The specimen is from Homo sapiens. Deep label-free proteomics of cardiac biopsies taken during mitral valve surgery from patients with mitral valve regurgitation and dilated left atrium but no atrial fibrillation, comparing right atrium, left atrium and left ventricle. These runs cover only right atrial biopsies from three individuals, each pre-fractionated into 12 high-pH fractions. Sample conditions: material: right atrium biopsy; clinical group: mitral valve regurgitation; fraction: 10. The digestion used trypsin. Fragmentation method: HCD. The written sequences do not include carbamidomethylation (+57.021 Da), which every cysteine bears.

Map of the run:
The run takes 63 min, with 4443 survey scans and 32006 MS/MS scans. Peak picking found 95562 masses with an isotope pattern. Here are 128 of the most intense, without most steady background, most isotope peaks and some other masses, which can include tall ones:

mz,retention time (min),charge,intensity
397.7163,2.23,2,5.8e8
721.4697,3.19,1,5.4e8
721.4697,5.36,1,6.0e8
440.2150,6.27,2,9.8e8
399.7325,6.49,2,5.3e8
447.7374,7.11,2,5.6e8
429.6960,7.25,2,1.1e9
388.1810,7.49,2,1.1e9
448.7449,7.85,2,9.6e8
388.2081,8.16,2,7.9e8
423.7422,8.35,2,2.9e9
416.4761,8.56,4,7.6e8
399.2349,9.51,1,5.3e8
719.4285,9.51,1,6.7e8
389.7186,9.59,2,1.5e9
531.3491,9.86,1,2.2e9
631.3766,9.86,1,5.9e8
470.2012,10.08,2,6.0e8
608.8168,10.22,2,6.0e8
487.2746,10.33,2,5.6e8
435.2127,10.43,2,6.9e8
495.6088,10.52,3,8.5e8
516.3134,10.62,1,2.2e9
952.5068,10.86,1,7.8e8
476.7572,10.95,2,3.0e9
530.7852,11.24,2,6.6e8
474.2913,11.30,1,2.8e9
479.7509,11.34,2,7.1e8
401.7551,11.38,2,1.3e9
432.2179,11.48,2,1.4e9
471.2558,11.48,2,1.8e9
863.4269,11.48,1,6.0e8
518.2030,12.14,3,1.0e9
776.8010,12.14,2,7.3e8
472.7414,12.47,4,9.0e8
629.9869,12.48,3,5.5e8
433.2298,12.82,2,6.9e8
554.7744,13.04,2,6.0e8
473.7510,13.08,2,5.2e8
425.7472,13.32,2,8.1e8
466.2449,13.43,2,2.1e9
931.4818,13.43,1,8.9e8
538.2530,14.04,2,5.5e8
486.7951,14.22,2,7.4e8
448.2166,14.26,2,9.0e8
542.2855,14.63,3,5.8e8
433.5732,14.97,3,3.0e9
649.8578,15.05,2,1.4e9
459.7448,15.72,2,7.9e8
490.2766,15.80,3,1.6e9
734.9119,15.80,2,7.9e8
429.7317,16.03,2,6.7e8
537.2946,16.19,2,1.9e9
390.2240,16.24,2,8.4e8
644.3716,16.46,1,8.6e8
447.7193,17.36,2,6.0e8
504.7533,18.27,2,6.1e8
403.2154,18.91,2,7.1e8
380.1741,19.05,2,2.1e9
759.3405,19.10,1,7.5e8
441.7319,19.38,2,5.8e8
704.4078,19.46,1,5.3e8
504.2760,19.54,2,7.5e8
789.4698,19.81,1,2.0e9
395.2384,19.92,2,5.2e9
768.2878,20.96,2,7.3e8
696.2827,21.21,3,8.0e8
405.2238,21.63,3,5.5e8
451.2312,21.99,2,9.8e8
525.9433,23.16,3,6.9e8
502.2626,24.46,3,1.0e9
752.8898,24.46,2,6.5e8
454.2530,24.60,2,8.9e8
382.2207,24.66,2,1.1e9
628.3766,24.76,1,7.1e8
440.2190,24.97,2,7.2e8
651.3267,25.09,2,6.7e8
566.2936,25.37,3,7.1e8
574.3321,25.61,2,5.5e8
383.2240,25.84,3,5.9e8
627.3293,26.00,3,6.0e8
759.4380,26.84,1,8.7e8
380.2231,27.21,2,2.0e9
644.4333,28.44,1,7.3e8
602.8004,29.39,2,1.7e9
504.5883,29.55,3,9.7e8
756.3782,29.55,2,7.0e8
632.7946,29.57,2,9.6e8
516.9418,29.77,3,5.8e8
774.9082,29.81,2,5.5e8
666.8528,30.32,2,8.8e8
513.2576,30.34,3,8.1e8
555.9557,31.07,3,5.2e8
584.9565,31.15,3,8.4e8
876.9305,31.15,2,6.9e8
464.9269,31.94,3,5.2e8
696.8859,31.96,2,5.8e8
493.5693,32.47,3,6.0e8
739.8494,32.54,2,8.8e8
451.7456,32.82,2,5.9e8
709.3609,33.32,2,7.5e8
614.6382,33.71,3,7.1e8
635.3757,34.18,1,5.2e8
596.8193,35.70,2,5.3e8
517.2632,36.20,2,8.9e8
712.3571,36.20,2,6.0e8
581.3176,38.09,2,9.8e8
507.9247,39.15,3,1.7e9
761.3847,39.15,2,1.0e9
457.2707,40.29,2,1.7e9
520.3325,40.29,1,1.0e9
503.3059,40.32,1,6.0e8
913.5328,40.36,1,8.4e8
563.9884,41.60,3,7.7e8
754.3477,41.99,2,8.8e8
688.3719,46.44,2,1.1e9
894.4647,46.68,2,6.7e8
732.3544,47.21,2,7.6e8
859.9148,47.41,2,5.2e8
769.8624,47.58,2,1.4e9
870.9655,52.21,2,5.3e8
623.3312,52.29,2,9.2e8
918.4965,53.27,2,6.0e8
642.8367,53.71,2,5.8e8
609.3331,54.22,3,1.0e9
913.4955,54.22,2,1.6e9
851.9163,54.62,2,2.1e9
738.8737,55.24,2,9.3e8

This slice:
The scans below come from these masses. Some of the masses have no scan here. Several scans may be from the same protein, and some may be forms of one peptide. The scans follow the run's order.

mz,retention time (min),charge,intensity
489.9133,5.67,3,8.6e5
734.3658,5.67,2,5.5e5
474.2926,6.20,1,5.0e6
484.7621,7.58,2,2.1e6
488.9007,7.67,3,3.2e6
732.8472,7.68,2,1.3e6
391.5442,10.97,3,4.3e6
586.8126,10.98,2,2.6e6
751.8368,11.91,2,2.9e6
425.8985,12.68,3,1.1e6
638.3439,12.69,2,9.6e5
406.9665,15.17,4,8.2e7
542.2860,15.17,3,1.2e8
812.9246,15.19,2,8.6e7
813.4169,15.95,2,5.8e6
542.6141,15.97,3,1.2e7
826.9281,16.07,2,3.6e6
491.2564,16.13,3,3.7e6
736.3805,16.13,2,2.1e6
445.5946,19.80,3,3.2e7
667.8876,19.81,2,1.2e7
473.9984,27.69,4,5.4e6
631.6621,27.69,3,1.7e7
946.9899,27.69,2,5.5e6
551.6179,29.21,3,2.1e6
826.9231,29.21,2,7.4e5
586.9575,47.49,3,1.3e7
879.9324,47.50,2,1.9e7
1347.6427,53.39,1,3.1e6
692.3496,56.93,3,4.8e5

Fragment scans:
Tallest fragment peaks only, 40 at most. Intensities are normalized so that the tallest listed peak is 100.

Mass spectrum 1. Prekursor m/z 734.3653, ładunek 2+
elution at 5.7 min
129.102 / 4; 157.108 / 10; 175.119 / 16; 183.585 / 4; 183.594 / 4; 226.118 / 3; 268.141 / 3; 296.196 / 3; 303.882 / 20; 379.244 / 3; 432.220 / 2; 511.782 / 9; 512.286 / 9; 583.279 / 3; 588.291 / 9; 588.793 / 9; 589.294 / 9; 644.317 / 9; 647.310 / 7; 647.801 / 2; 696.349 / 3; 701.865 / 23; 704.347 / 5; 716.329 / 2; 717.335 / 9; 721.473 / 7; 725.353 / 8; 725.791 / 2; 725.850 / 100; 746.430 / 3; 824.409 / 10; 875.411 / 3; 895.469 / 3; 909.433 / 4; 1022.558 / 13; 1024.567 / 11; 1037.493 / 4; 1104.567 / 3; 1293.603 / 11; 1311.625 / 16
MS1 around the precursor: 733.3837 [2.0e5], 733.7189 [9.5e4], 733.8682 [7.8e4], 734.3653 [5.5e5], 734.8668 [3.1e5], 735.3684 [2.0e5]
Top candidate: RQVMEQHQQQR [near certain, 99%]
Explained peaks:
157.108	y1-H2O
175.119	y1
268.141	b2-NH3
583.279	b9++
644.317	b5
647.310	b10++
647.801	y10-NH3++
696.349	y5
725.353	prec-H2O++
725.850	prec-NH3++
824.409	y6
909.433	b7
1037.493	b8
1293.603	b10
1311.625	y10

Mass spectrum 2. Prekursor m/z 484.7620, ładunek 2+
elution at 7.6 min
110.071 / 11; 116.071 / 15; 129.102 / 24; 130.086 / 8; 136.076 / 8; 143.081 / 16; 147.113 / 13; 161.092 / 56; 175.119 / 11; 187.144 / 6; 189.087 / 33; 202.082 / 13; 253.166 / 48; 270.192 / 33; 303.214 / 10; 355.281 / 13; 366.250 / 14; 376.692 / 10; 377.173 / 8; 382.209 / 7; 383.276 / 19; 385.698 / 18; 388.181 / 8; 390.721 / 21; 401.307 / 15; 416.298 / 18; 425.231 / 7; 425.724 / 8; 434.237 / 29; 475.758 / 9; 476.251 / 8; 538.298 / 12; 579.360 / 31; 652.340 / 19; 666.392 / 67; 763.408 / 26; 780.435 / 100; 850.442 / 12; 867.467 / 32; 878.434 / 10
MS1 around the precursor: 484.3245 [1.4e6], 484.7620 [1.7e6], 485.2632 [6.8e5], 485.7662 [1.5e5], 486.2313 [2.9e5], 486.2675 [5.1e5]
Top candidate: TSNSYLRK [near certain, 99%]
Explained peaks:
129.102	y1-H2O
130.086	y1-NH3
136.076	Imm-Y
147.113	y1
161.092	a2
189.087	b2
202.082	int. SN
270.192	int. LR
303.214	y2
382.209	y6-NH3++
390.721	y6++
416.298	y3
425.231	y7-H2O++
425.724	y7-NH3++
434.237	y7++
475.758	prec-H2O++
476.251	prec-NH3++
579.360	y4
666.392	y5
763.408	y6-NH3
780.435	y6
850.442	y7-NH3
867.467	y7

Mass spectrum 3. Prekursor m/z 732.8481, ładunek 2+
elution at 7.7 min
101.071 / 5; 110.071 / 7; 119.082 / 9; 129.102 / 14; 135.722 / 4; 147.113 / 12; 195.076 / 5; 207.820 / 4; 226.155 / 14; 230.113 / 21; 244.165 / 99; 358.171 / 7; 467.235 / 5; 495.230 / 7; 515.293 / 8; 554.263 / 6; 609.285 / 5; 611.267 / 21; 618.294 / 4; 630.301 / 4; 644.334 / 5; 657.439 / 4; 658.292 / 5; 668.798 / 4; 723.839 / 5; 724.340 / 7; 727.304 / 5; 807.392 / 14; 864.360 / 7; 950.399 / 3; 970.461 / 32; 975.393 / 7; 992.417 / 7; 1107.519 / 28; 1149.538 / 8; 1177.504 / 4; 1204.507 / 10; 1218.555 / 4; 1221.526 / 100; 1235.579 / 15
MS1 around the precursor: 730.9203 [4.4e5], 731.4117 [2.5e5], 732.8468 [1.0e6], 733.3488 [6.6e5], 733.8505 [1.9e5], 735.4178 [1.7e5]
Top candidate: TQQHYYERDPK [near certain, 99%]
Explained peaks:
101.071	Imm-Q
110.071	Imm-H
129.102	y1-H2O
147.113	y1
226.155	y2-H2O
230.113	b2
244.165	y2
358.171	b3
467.235	a4
495.230	b4
515.293	y4
554.263	y8++
609.285	y9-H2O++
611.267	b9++
618.294	y9++
630.301	a5
644.334	y5
658.292	b5
723.839	prec-H2O++
724.340	prec-H2O++ iso1
807.392	y6
950.399	b7
970.461	y7
1107.519	y8
1204.507	b9-NH3
1218.555	y9-NH3
1221.526	b9
1235.579	y9

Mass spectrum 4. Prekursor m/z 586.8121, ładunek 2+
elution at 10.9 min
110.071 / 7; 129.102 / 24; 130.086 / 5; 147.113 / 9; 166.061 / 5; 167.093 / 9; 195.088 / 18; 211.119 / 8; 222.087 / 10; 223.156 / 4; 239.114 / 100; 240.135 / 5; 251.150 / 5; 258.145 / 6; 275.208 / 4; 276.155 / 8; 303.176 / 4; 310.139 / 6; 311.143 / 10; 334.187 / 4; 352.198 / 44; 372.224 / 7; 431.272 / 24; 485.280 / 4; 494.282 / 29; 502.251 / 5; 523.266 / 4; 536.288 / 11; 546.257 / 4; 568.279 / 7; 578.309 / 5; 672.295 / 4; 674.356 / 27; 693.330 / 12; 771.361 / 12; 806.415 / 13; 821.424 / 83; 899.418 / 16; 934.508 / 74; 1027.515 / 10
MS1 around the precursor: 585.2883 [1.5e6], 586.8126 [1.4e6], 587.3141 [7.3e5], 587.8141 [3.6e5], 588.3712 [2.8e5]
Top candidate: THIFGADGARK [near certain, 99%]
Explained peaks:
110.071	Imm-H
129.102	y1-H2O
130.086	y1-NH3
147.113	y1
211.119	a2
223.156	int. HI-CO
239.114	b2
251.150	int. HI
334.187	b3-H2O
352.198	b3
431.272	y4
536.288	y10++
674.356	y7
821.424	y8
934.508	y9

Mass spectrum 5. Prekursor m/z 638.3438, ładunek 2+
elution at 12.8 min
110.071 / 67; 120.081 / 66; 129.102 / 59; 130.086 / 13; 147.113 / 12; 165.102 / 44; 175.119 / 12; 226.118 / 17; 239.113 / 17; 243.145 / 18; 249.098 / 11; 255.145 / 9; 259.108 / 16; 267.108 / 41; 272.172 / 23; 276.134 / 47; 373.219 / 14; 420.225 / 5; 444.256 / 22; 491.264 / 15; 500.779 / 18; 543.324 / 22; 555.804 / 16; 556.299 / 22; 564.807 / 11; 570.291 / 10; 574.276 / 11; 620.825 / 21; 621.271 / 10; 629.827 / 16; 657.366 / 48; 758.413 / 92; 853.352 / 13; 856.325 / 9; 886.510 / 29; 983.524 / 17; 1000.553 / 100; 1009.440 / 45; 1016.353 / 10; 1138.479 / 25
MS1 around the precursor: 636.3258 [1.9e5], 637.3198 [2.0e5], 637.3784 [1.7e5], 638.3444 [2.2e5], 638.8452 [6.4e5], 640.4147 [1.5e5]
Top candidate: FQNKTNGITPR [near certain, 99%]
Explained peaks:
120.081	Imm-F
175.119	y1
243.145	int. NK
255.145	y2-NH3
259.108	b2-NH3
272.172	y2
276.134	b2
373.219	y3
500.779	y9++
543.324	y5
555.804	y10-H2O++
556.299	y10-NH3++
564.807	y10++
629.827	prec-NH3++
657.366	y6
758.413	y7
886.510	y8
983.524	y9-NH3
1000.553	y9
Likely co-fragmented peptide: HEGVSCDACLK, 2+, precursor 638.28. Ions: y1 147.113, b2 267.108, y3 420.225, y4 491.264, y7 853.352, b8 856.325, y9 1009.440, b9 1016.353, y10 1138.479

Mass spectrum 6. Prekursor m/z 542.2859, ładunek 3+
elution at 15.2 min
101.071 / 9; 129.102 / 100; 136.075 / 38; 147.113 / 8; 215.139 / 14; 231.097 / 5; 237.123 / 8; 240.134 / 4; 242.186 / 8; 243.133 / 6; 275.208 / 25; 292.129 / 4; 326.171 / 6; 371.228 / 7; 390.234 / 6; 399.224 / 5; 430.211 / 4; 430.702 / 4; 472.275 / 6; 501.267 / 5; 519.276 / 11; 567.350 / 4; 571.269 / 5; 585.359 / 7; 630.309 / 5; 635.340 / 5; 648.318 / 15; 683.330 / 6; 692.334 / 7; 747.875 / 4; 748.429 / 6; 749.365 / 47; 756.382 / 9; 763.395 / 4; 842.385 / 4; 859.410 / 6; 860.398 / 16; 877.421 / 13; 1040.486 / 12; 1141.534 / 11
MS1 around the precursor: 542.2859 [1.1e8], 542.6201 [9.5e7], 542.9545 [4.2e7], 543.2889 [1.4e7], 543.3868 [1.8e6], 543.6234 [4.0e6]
Top candidate: IKELTYQTEEDKK [near certain, 99%]
Explained peaks:
101.071	Imm-Q
129.102	y1-H2O
136.075	Imm-Y
147.113	y1
215.139	int. LT
231.097	int. TE
242.186	b2
243.133	int. EL
275.208	y2
292.129	int. YQ
371.228	b3
390.234	y3
430.211	y7-H2O++
430.702	y7-NH3++
472.275	int. KELT
501.267	y4-H2O
519.276	y4
567.350	b5-H2O
571.269	y9++
585.359	b5
630.309	y5-H2O
648.318	y5
683.330	y11-H2O++
692.334	y11++
747.875	y12-NH3++
748.429	b6
749.365	y6
756.382	y12++
859.410	y7-H2O
860.398	y7-NH3
877.421	y7
1040.486	y8
1141.534	y9

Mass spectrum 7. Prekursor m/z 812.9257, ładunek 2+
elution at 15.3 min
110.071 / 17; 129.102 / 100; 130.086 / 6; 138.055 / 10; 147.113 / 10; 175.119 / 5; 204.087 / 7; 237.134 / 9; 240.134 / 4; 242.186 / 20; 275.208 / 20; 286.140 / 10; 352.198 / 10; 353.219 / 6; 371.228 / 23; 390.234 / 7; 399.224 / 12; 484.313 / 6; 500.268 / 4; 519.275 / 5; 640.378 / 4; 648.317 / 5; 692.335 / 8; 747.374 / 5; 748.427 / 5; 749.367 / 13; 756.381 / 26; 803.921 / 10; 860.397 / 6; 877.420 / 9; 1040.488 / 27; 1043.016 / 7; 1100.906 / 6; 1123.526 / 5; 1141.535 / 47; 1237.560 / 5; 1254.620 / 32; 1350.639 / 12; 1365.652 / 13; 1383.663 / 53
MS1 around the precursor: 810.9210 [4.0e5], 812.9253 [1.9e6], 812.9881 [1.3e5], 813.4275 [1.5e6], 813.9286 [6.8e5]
Same neutral mass as scan 6, in a different charge state and at about the same time. Shared peaks include scan 6's y4, y5, y6, y7, y8, y9, y11++ and y12++.
Top candidate: IKELTYQTEEDKK [near certain, 99%]
Explained peaks:
129.102	y1-H2O
130.086	y1-NH3
147.113	y1
242.186	b2
275.208	y2
353.219	b3-H2O
371.228	b3
390.234	y3
484.313	b4
519.275	y4
648.317	y5
692.335	y11++
747.374	y12-H2O++
748.427	b6
749.367	y6
756.381	y12++
803.921	prec-H2O++
860.397	y7-NH3
877.420	y7
1040.488	y8
1123.526	y9-H2O
1141.535	y9
1254.620	y10
1350.639	b11
1365.652	y11-H2O
1383.663	y11

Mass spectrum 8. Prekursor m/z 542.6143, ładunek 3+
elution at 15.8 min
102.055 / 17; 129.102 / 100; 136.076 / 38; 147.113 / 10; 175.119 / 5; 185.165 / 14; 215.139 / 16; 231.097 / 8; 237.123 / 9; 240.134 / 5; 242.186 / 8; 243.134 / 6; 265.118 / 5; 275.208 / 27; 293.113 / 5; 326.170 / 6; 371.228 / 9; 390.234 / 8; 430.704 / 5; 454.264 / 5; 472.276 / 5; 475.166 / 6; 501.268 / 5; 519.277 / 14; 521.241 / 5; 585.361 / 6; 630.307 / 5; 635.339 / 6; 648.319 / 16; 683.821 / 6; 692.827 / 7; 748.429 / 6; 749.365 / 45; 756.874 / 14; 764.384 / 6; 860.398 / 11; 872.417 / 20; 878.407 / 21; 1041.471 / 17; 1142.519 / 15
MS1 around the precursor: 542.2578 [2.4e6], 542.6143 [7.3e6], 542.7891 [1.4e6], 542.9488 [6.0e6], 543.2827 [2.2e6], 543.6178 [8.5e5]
Relative to scan 7, this peptide measures about 0.98 Da heavier. Recurring here: scan 7's b3, b6, y1, y2, y3, y4, y5 and y6. Moved by the same mass, divided by the ion's charge: scan 7's y7 to 878.407, y8 to 1041.471, y9 to 1142.519, y11++ to 692.827, y12++ to 756.874.
Top candidate: IKELTYQ[Deamidated]TEEDKK [near certain, 99%]
Explained peaks:
102.055	Imm-E
129.102	y1-H2O
136.076	Imm-Y
147.113	y1
215.139	int. LT
231.097	int. Q[Deamidated]T
237.123	int. TY-CO
242.186	b2
243.134	int. EL
265.118	int. TY
275.208	y2
293.113	int. YQ[Deamidated]
371.228	b3
390.234	y3
430.704	y7-H2O++
472.276	int. KELT
475.166	int. TEED
501.268	y4-H2O
519.277	y4
521.241	y8++
585.361	b5
630.307	y5-H2O
648.319	y5
683.821	y11-H2O++
692.827	y11++
748.429	b6
749.365	y6
756.874	y12++
860.398	y7-H2O
878.407	y7
1041.471	y8
1142.519	y9

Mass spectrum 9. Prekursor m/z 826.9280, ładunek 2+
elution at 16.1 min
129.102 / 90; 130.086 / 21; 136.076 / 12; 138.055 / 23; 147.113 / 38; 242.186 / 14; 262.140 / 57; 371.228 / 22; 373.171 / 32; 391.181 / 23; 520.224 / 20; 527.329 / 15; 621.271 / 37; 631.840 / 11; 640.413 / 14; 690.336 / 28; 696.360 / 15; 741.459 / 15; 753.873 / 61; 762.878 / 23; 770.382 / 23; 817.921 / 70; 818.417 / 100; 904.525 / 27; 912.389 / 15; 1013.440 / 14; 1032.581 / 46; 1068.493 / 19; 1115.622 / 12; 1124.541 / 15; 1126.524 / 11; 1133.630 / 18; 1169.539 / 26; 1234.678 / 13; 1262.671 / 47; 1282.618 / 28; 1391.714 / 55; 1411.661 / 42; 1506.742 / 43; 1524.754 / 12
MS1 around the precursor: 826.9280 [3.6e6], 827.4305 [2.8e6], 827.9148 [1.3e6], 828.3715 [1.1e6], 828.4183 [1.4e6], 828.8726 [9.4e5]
Top candidate: RIKELTYQTEEDK [near certain, 99%]
Explained peaks:
129.102	y1-H2O
130.086	y1-NH3
136.076	Imm-Y
147.113	y1
242.186	int. IK
262.140	y2
371.228	int. IKE
373.171	y3-H2O
391.181	y3
520.224	y4
527.329	b4
621.271	y5
631.840	b10++
640.413	b5
696.360	b11++
741.459	b6
753.873	b12++
817.921	prec-H2O++
818.417	prec-NH3++
904.525	b7
912.389	y7
1013.440	y8
1032.581	b8
1115.622	b9-H2O
1126.524	y9
1133.630	b9
1234.678	a10
1262.671	b10
1391.714	b11
1506.742	b12

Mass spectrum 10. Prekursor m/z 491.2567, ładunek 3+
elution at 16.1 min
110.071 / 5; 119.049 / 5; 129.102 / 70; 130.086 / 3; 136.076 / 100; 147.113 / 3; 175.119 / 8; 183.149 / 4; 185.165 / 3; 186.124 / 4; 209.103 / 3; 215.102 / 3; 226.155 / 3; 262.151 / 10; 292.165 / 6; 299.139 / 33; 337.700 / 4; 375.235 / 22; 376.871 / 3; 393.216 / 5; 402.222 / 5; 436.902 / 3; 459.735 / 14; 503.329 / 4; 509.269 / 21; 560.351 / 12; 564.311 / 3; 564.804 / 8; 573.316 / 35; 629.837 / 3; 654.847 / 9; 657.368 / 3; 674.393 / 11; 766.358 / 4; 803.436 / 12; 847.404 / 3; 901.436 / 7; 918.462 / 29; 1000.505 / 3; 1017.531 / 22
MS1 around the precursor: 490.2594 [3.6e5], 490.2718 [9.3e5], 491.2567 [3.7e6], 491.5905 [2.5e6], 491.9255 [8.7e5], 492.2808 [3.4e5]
Top candidate: YYKVDENGKISR [near certain, 99%]
Explained peaks:
136.076	Imm-Y
175.119	y1
186.124	int. GK
215.102	int. VD
262.151	y2
292.165	int. YK
299.139	a2
337.700	y6++
375.235	y3
393.216	y7-H2O++
402.222	y7++
436.902	y11+++
459.735	y8++
503.329	y4
509.269	y9++
560.351	y5
564.311	y10-H2O++
564.804	y10-NH3++
573.316	y10++
654.847	y11++
657.368	y6-NH3
674.393	y6
803.436	y7
901.436	y8-NH3
918.462	y8
1000.505	y9-NH3
1017.531	y9

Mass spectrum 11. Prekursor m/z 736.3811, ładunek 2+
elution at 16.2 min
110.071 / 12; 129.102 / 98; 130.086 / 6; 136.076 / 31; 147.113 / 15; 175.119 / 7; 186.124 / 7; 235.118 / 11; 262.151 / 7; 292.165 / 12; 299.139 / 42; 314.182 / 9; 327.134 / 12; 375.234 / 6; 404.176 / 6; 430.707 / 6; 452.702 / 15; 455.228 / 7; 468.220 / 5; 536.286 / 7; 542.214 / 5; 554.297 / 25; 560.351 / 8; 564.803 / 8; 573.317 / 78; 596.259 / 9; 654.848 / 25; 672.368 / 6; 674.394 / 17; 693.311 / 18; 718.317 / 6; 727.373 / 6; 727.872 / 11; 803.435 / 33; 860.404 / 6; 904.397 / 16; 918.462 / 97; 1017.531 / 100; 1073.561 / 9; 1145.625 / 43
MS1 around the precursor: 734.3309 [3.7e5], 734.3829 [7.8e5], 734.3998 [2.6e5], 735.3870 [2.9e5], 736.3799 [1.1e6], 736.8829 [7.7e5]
Same neutral mass as scan 10, at another charge and at about the same time. Shared peaks include scan 10's y3, y5, y6, y7, y8, y9, y10++ and y11++.
Top candidate: YYKVDENGKISR [near certain, 99%]
Explained peaks:
136.076	Imm-Y
175.119	y1
186.124	int. GK
262.151	y2
292.165	int. YK
299.139	a2
327.134	b2
375.234	y3
455.228	b3
536.286	b4-H2O
554.297	b4
560.351	y5
564.803	y10-NH3++
573.317	y10++
654.848	y11++
674.394	y6
727.373	prec-H2O++
727.872	prec-NH3++
803.435	y7
918.462	y8
1017.531	y9
1145.625	y10

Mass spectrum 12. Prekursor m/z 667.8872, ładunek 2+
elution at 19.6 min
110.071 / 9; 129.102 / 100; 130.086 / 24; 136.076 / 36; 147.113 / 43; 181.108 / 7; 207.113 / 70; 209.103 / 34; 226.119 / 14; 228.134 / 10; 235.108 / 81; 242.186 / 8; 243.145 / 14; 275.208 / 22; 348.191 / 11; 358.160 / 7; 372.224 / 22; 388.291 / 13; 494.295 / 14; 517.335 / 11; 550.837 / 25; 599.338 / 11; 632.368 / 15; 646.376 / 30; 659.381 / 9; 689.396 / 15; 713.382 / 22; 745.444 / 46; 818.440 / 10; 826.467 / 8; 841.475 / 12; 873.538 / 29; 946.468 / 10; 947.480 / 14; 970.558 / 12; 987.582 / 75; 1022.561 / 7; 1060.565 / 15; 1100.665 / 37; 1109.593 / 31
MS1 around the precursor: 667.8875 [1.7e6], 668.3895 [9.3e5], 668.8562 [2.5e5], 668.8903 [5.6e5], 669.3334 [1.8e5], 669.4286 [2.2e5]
Top candidate: AYINKVEELKK [near certain, 99%]
Explained peaks:
129.102	y1-H2O
130.086	y1-NH3
136.076	Imm-Y
147.113	y1
207.113	a2
228.134	int. IN
235.108	b2
242.186	int. LK
243.145	int. NK
275.208	y2
348.191	b3
358.160	int. VEE
388.291	y3
494.295	y8++
517.335	y4
550.837	y9++
632.368	y10++
646.376	y5
689.396	b6
745.444	y6
818.440	b7
873.538	y7
947.480	b8
970.558	y8-NH3
987.582	y8
1060.565	b9
1100.665	y9

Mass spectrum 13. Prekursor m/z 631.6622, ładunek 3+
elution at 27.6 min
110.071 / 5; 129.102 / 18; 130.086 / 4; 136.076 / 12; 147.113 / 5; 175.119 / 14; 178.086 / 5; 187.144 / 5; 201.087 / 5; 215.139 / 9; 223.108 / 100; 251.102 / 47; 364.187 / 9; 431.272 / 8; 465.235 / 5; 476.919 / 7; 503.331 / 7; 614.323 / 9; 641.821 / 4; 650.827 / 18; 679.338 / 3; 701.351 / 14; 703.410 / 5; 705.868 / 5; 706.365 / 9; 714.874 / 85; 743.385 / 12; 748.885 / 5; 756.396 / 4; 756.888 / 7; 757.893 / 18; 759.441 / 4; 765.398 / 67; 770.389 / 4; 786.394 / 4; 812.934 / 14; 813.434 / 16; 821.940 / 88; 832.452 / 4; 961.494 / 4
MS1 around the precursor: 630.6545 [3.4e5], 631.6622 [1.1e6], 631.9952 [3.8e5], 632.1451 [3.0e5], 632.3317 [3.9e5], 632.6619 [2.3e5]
Top candidate: SYLTPVRDEEAESLRK [near certain, 99%]
Explained peaks:
129.102	y1-H2O
130.086	y1-NH3
136.076	Imm-Y
147.113	y1
187.144	int. LT-CO
201.087	int. EA
215.139	int. LT
223.108	a2
251.102	b2
364.187	b3
465.235	b4
503.331	y4
703.410	y6
705.868	y12-H2O++
706.365	y12-NH3++
714.874	y12++
756.396	y13-H2O++
756.888	y13-NH3++
765.398	y13++
812.934	y14-H2O++
813.434	y14-NH3++
821.940	y14++
832.452	y7
961.494	y8

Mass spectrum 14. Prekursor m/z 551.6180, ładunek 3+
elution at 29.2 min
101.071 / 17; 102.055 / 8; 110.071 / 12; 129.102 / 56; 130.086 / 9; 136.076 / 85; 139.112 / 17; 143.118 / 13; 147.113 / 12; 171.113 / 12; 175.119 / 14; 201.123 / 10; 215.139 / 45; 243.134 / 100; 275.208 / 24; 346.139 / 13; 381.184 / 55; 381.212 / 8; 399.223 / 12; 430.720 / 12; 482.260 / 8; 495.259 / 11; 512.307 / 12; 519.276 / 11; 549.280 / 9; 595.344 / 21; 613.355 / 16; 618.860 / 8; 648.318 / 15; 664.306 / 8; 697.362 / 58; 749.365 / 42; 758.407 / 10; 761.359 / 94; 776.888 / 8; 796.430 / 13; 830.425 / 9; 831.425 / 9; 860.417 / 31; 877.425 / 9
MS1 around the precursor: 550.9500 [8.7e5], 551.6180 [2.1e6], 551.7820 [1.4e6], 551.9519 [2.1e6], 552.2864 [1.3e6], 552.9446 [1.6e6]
Relative to scan 7, the neutral mass is about 28.00 Da heavier. The peaks in common include scan 7's y1, y2, y4, y5, y6 and y7. Moved by the same mass: that scan's b3 to 399.223, b4 to 512.307.
Top candidate: [Formyl]-IKELTYQTEEDKK [very likely, 85%]
Explained peaks:
101.071	Imm-Q
102.055	Imm-E
129.102	y1-H2O
130.086	y1-NH3
136.076	Imm-Y
147.113	y1
275.208	y2
381.212	b3-H2O
399.223	b3
512.307	b4
519.276	y4
595.344	b5-H2O
613.355	b5
648.318	y5
749.365	y6
758.407	b6-H2O
877.425	y7

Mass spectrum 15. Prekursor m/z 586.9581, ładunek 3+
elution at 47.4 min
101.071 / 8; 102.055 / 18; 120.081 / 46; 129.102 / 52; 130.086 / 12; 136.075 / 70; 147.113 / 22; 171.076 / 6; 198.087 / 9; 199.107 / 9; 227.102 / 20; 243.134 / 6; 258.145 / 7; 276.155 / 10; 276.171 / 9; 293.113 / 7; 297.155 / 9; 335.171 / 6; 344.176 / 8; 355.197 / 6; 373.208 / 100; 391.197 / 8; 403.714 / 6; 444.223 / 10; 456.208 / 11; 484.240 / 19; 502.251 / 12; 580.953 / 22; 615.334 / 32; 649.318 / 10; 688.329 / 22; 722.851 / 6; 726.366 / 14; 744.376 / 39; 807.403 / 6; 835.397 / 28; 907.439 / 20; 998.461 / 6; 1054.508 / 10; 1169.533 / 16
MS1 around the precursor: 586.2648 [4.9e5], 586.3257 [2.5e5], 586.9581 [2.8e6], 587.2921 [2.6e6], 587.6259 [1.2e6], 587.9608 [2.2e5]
Top candidate: QSVFKDFYELEPEK [near certain, 99%]
Explained peaks:
101.071	a1
102.055	Imm-E
120.081	Imm-F
129.102	y1-H2O
130.086	y1-NH3
136.075	Imm-Y
147.113	y1
198.087	b2-H2O
199.107	int. EP-CO
227.102	int. EP
243.134	int. EL
258.145	y2-H2O
276.155	y2
276.171	int. FK
293.113	int. YE
297.155	b3-H2O
344.176	b6-H2O++
355.197	y3-H2O
373.208	y3
391.197	int. FKD
444.223	b4-H2O
484.240	y4-H2O
502.251	y4
580.953	prec-H2O+++
615.334	y5
649.318	y10++
688.329	b6-NH3
722.851	y11++
726.366	y6-H2O
744.376	y6
835.397	b7-NH3
907.439	y7
998.461	b8-NH3
1054.508	y8
1169.533	y9

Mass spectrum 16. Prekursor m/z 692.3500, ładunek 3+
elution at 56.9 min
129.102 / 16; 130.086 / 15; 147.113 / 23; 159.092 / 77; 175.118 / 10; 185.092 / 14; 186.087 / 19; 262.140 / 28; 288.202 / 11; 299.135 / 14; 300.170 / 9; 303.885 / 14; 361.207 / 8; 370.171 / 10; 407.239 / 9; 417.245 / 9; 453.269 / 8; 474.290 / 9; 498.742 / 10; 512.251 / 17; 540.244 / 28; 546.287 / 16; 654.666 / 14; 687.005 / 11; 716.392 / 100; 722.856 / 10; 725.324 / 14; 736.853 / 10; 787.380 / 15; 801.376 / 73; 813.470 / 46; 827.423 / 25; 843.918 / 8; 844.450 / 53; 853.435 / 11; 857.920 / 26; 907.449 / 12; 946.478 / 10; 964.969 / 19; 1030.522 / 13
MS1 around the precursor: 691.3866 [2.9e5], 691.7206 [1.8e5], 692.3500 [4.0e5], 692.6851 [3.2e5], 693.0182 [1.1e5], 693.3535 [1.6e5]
Top candidate: AANATTNPS[Phospho]QLLPLELVDK [toss-up, 50%] or AANAT[Phospho]TNPSQLLPLELVDK [long shot, 15%] or AANATT[Phospho]NPSQLLPLELVDK [long shot, 10%]
Explained peaks (top candidate):
129.102	y1-H2O
130.086	y1-NH3
147.113	y1
262.140	y2
361.207	y3
407.239	y7++
453.269	int. LPLE
474.290	y4
512.251	b6-H2O
813.470	y7

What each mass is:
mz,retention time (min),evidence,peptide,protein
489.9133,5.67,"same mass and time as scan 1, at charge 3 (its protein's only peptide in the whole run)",RQVMEQHQQQR,EVL (rests on one peptide)
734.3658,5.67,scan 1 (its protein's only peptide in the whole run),RQVMEQHQQQR,EVL (rests on one peptide)
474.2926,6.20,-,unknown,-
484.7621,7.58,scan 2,TSNSYLRK,AP1G1
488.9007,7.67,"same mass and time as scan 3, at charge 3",TQQHYYERDPK,PYGB
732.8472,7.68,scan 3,TQQHYYERDPK,PYGB
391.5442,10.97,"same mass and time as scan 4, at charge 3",THIFGADGARK,NUBPL
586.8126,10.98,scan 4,THIFGADGARK,NUBPL
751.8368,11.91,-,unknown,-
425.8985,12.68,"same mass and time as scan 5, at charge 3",FQNKTNGITPR,PYGB (or a close relative)
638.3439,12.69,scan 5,FQNKTNGITPR,PYGB (or a close relative)
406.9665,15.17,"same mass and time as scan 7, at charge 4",IKELTYQTEEDKK,MYH6
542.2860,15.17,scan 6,IKELTYQTEEDKK,MYH6
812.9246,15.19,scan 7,IKELTYQTEEDKK,MYH6
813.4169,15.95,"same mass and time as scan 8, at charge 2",IKELTYQ[Deamidated]TEEDKK,MYH6
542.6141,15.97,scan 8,IKELTYQ[Deamidated]TEEDKK,MYH6
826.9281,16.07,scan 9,RIKELTYQTEEDK,MYH6
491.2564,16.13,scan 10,YYKVDENGKISR,RPS27A
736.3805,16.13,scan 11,YYKVDENGKISR,RPS27A
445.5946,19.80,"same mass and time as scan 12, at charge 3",AYINKVEELKK,DBI
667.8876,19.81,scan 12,AYINKVEELKK,DBI
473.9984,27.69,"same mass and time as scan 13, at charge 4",SYLTPVRDEEAESLRK,PPP1R12B
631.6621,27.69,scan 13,SYLTPVRDEEAESLRK,PPP1R12B
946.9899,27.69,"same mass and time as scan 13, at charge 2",SYLTPVRDEEAESLRK,PPP1R12B
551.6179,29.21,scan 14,[Formyl]-IKELTYQTEEDKK,MYH6
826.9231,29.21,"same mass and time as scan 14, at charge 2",[Formyl]-IKELTYQTEEDKK,MYH6
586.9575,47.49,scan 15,QSVFKDFYELEPEK,PYGB
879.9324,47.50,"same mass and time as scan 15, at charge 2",QSVFKDFYELEPEK,PYGB
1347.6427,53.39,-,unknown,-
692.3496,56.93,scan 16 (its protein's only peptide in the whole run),AANATTNPS[Phospho]QLLPLELVDK (uncertain),"LSM5, if the peptide is right (rests on one peptide)"

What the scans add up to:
- Scans 3, 5 and 15: 3 peptides of Glycogen phosphorylase, brain form (PYGB, P11216). These scans cover residues 71-81 and 466-490 of its 843 residues. 1 of the peptides could also come from a close relative.
- Scans 6, 7, 8, 9 and 14: 2 peptides of Myosin-6 (MYH6, P13533). These scans cover residues 1848-1861 of its 1939 residues.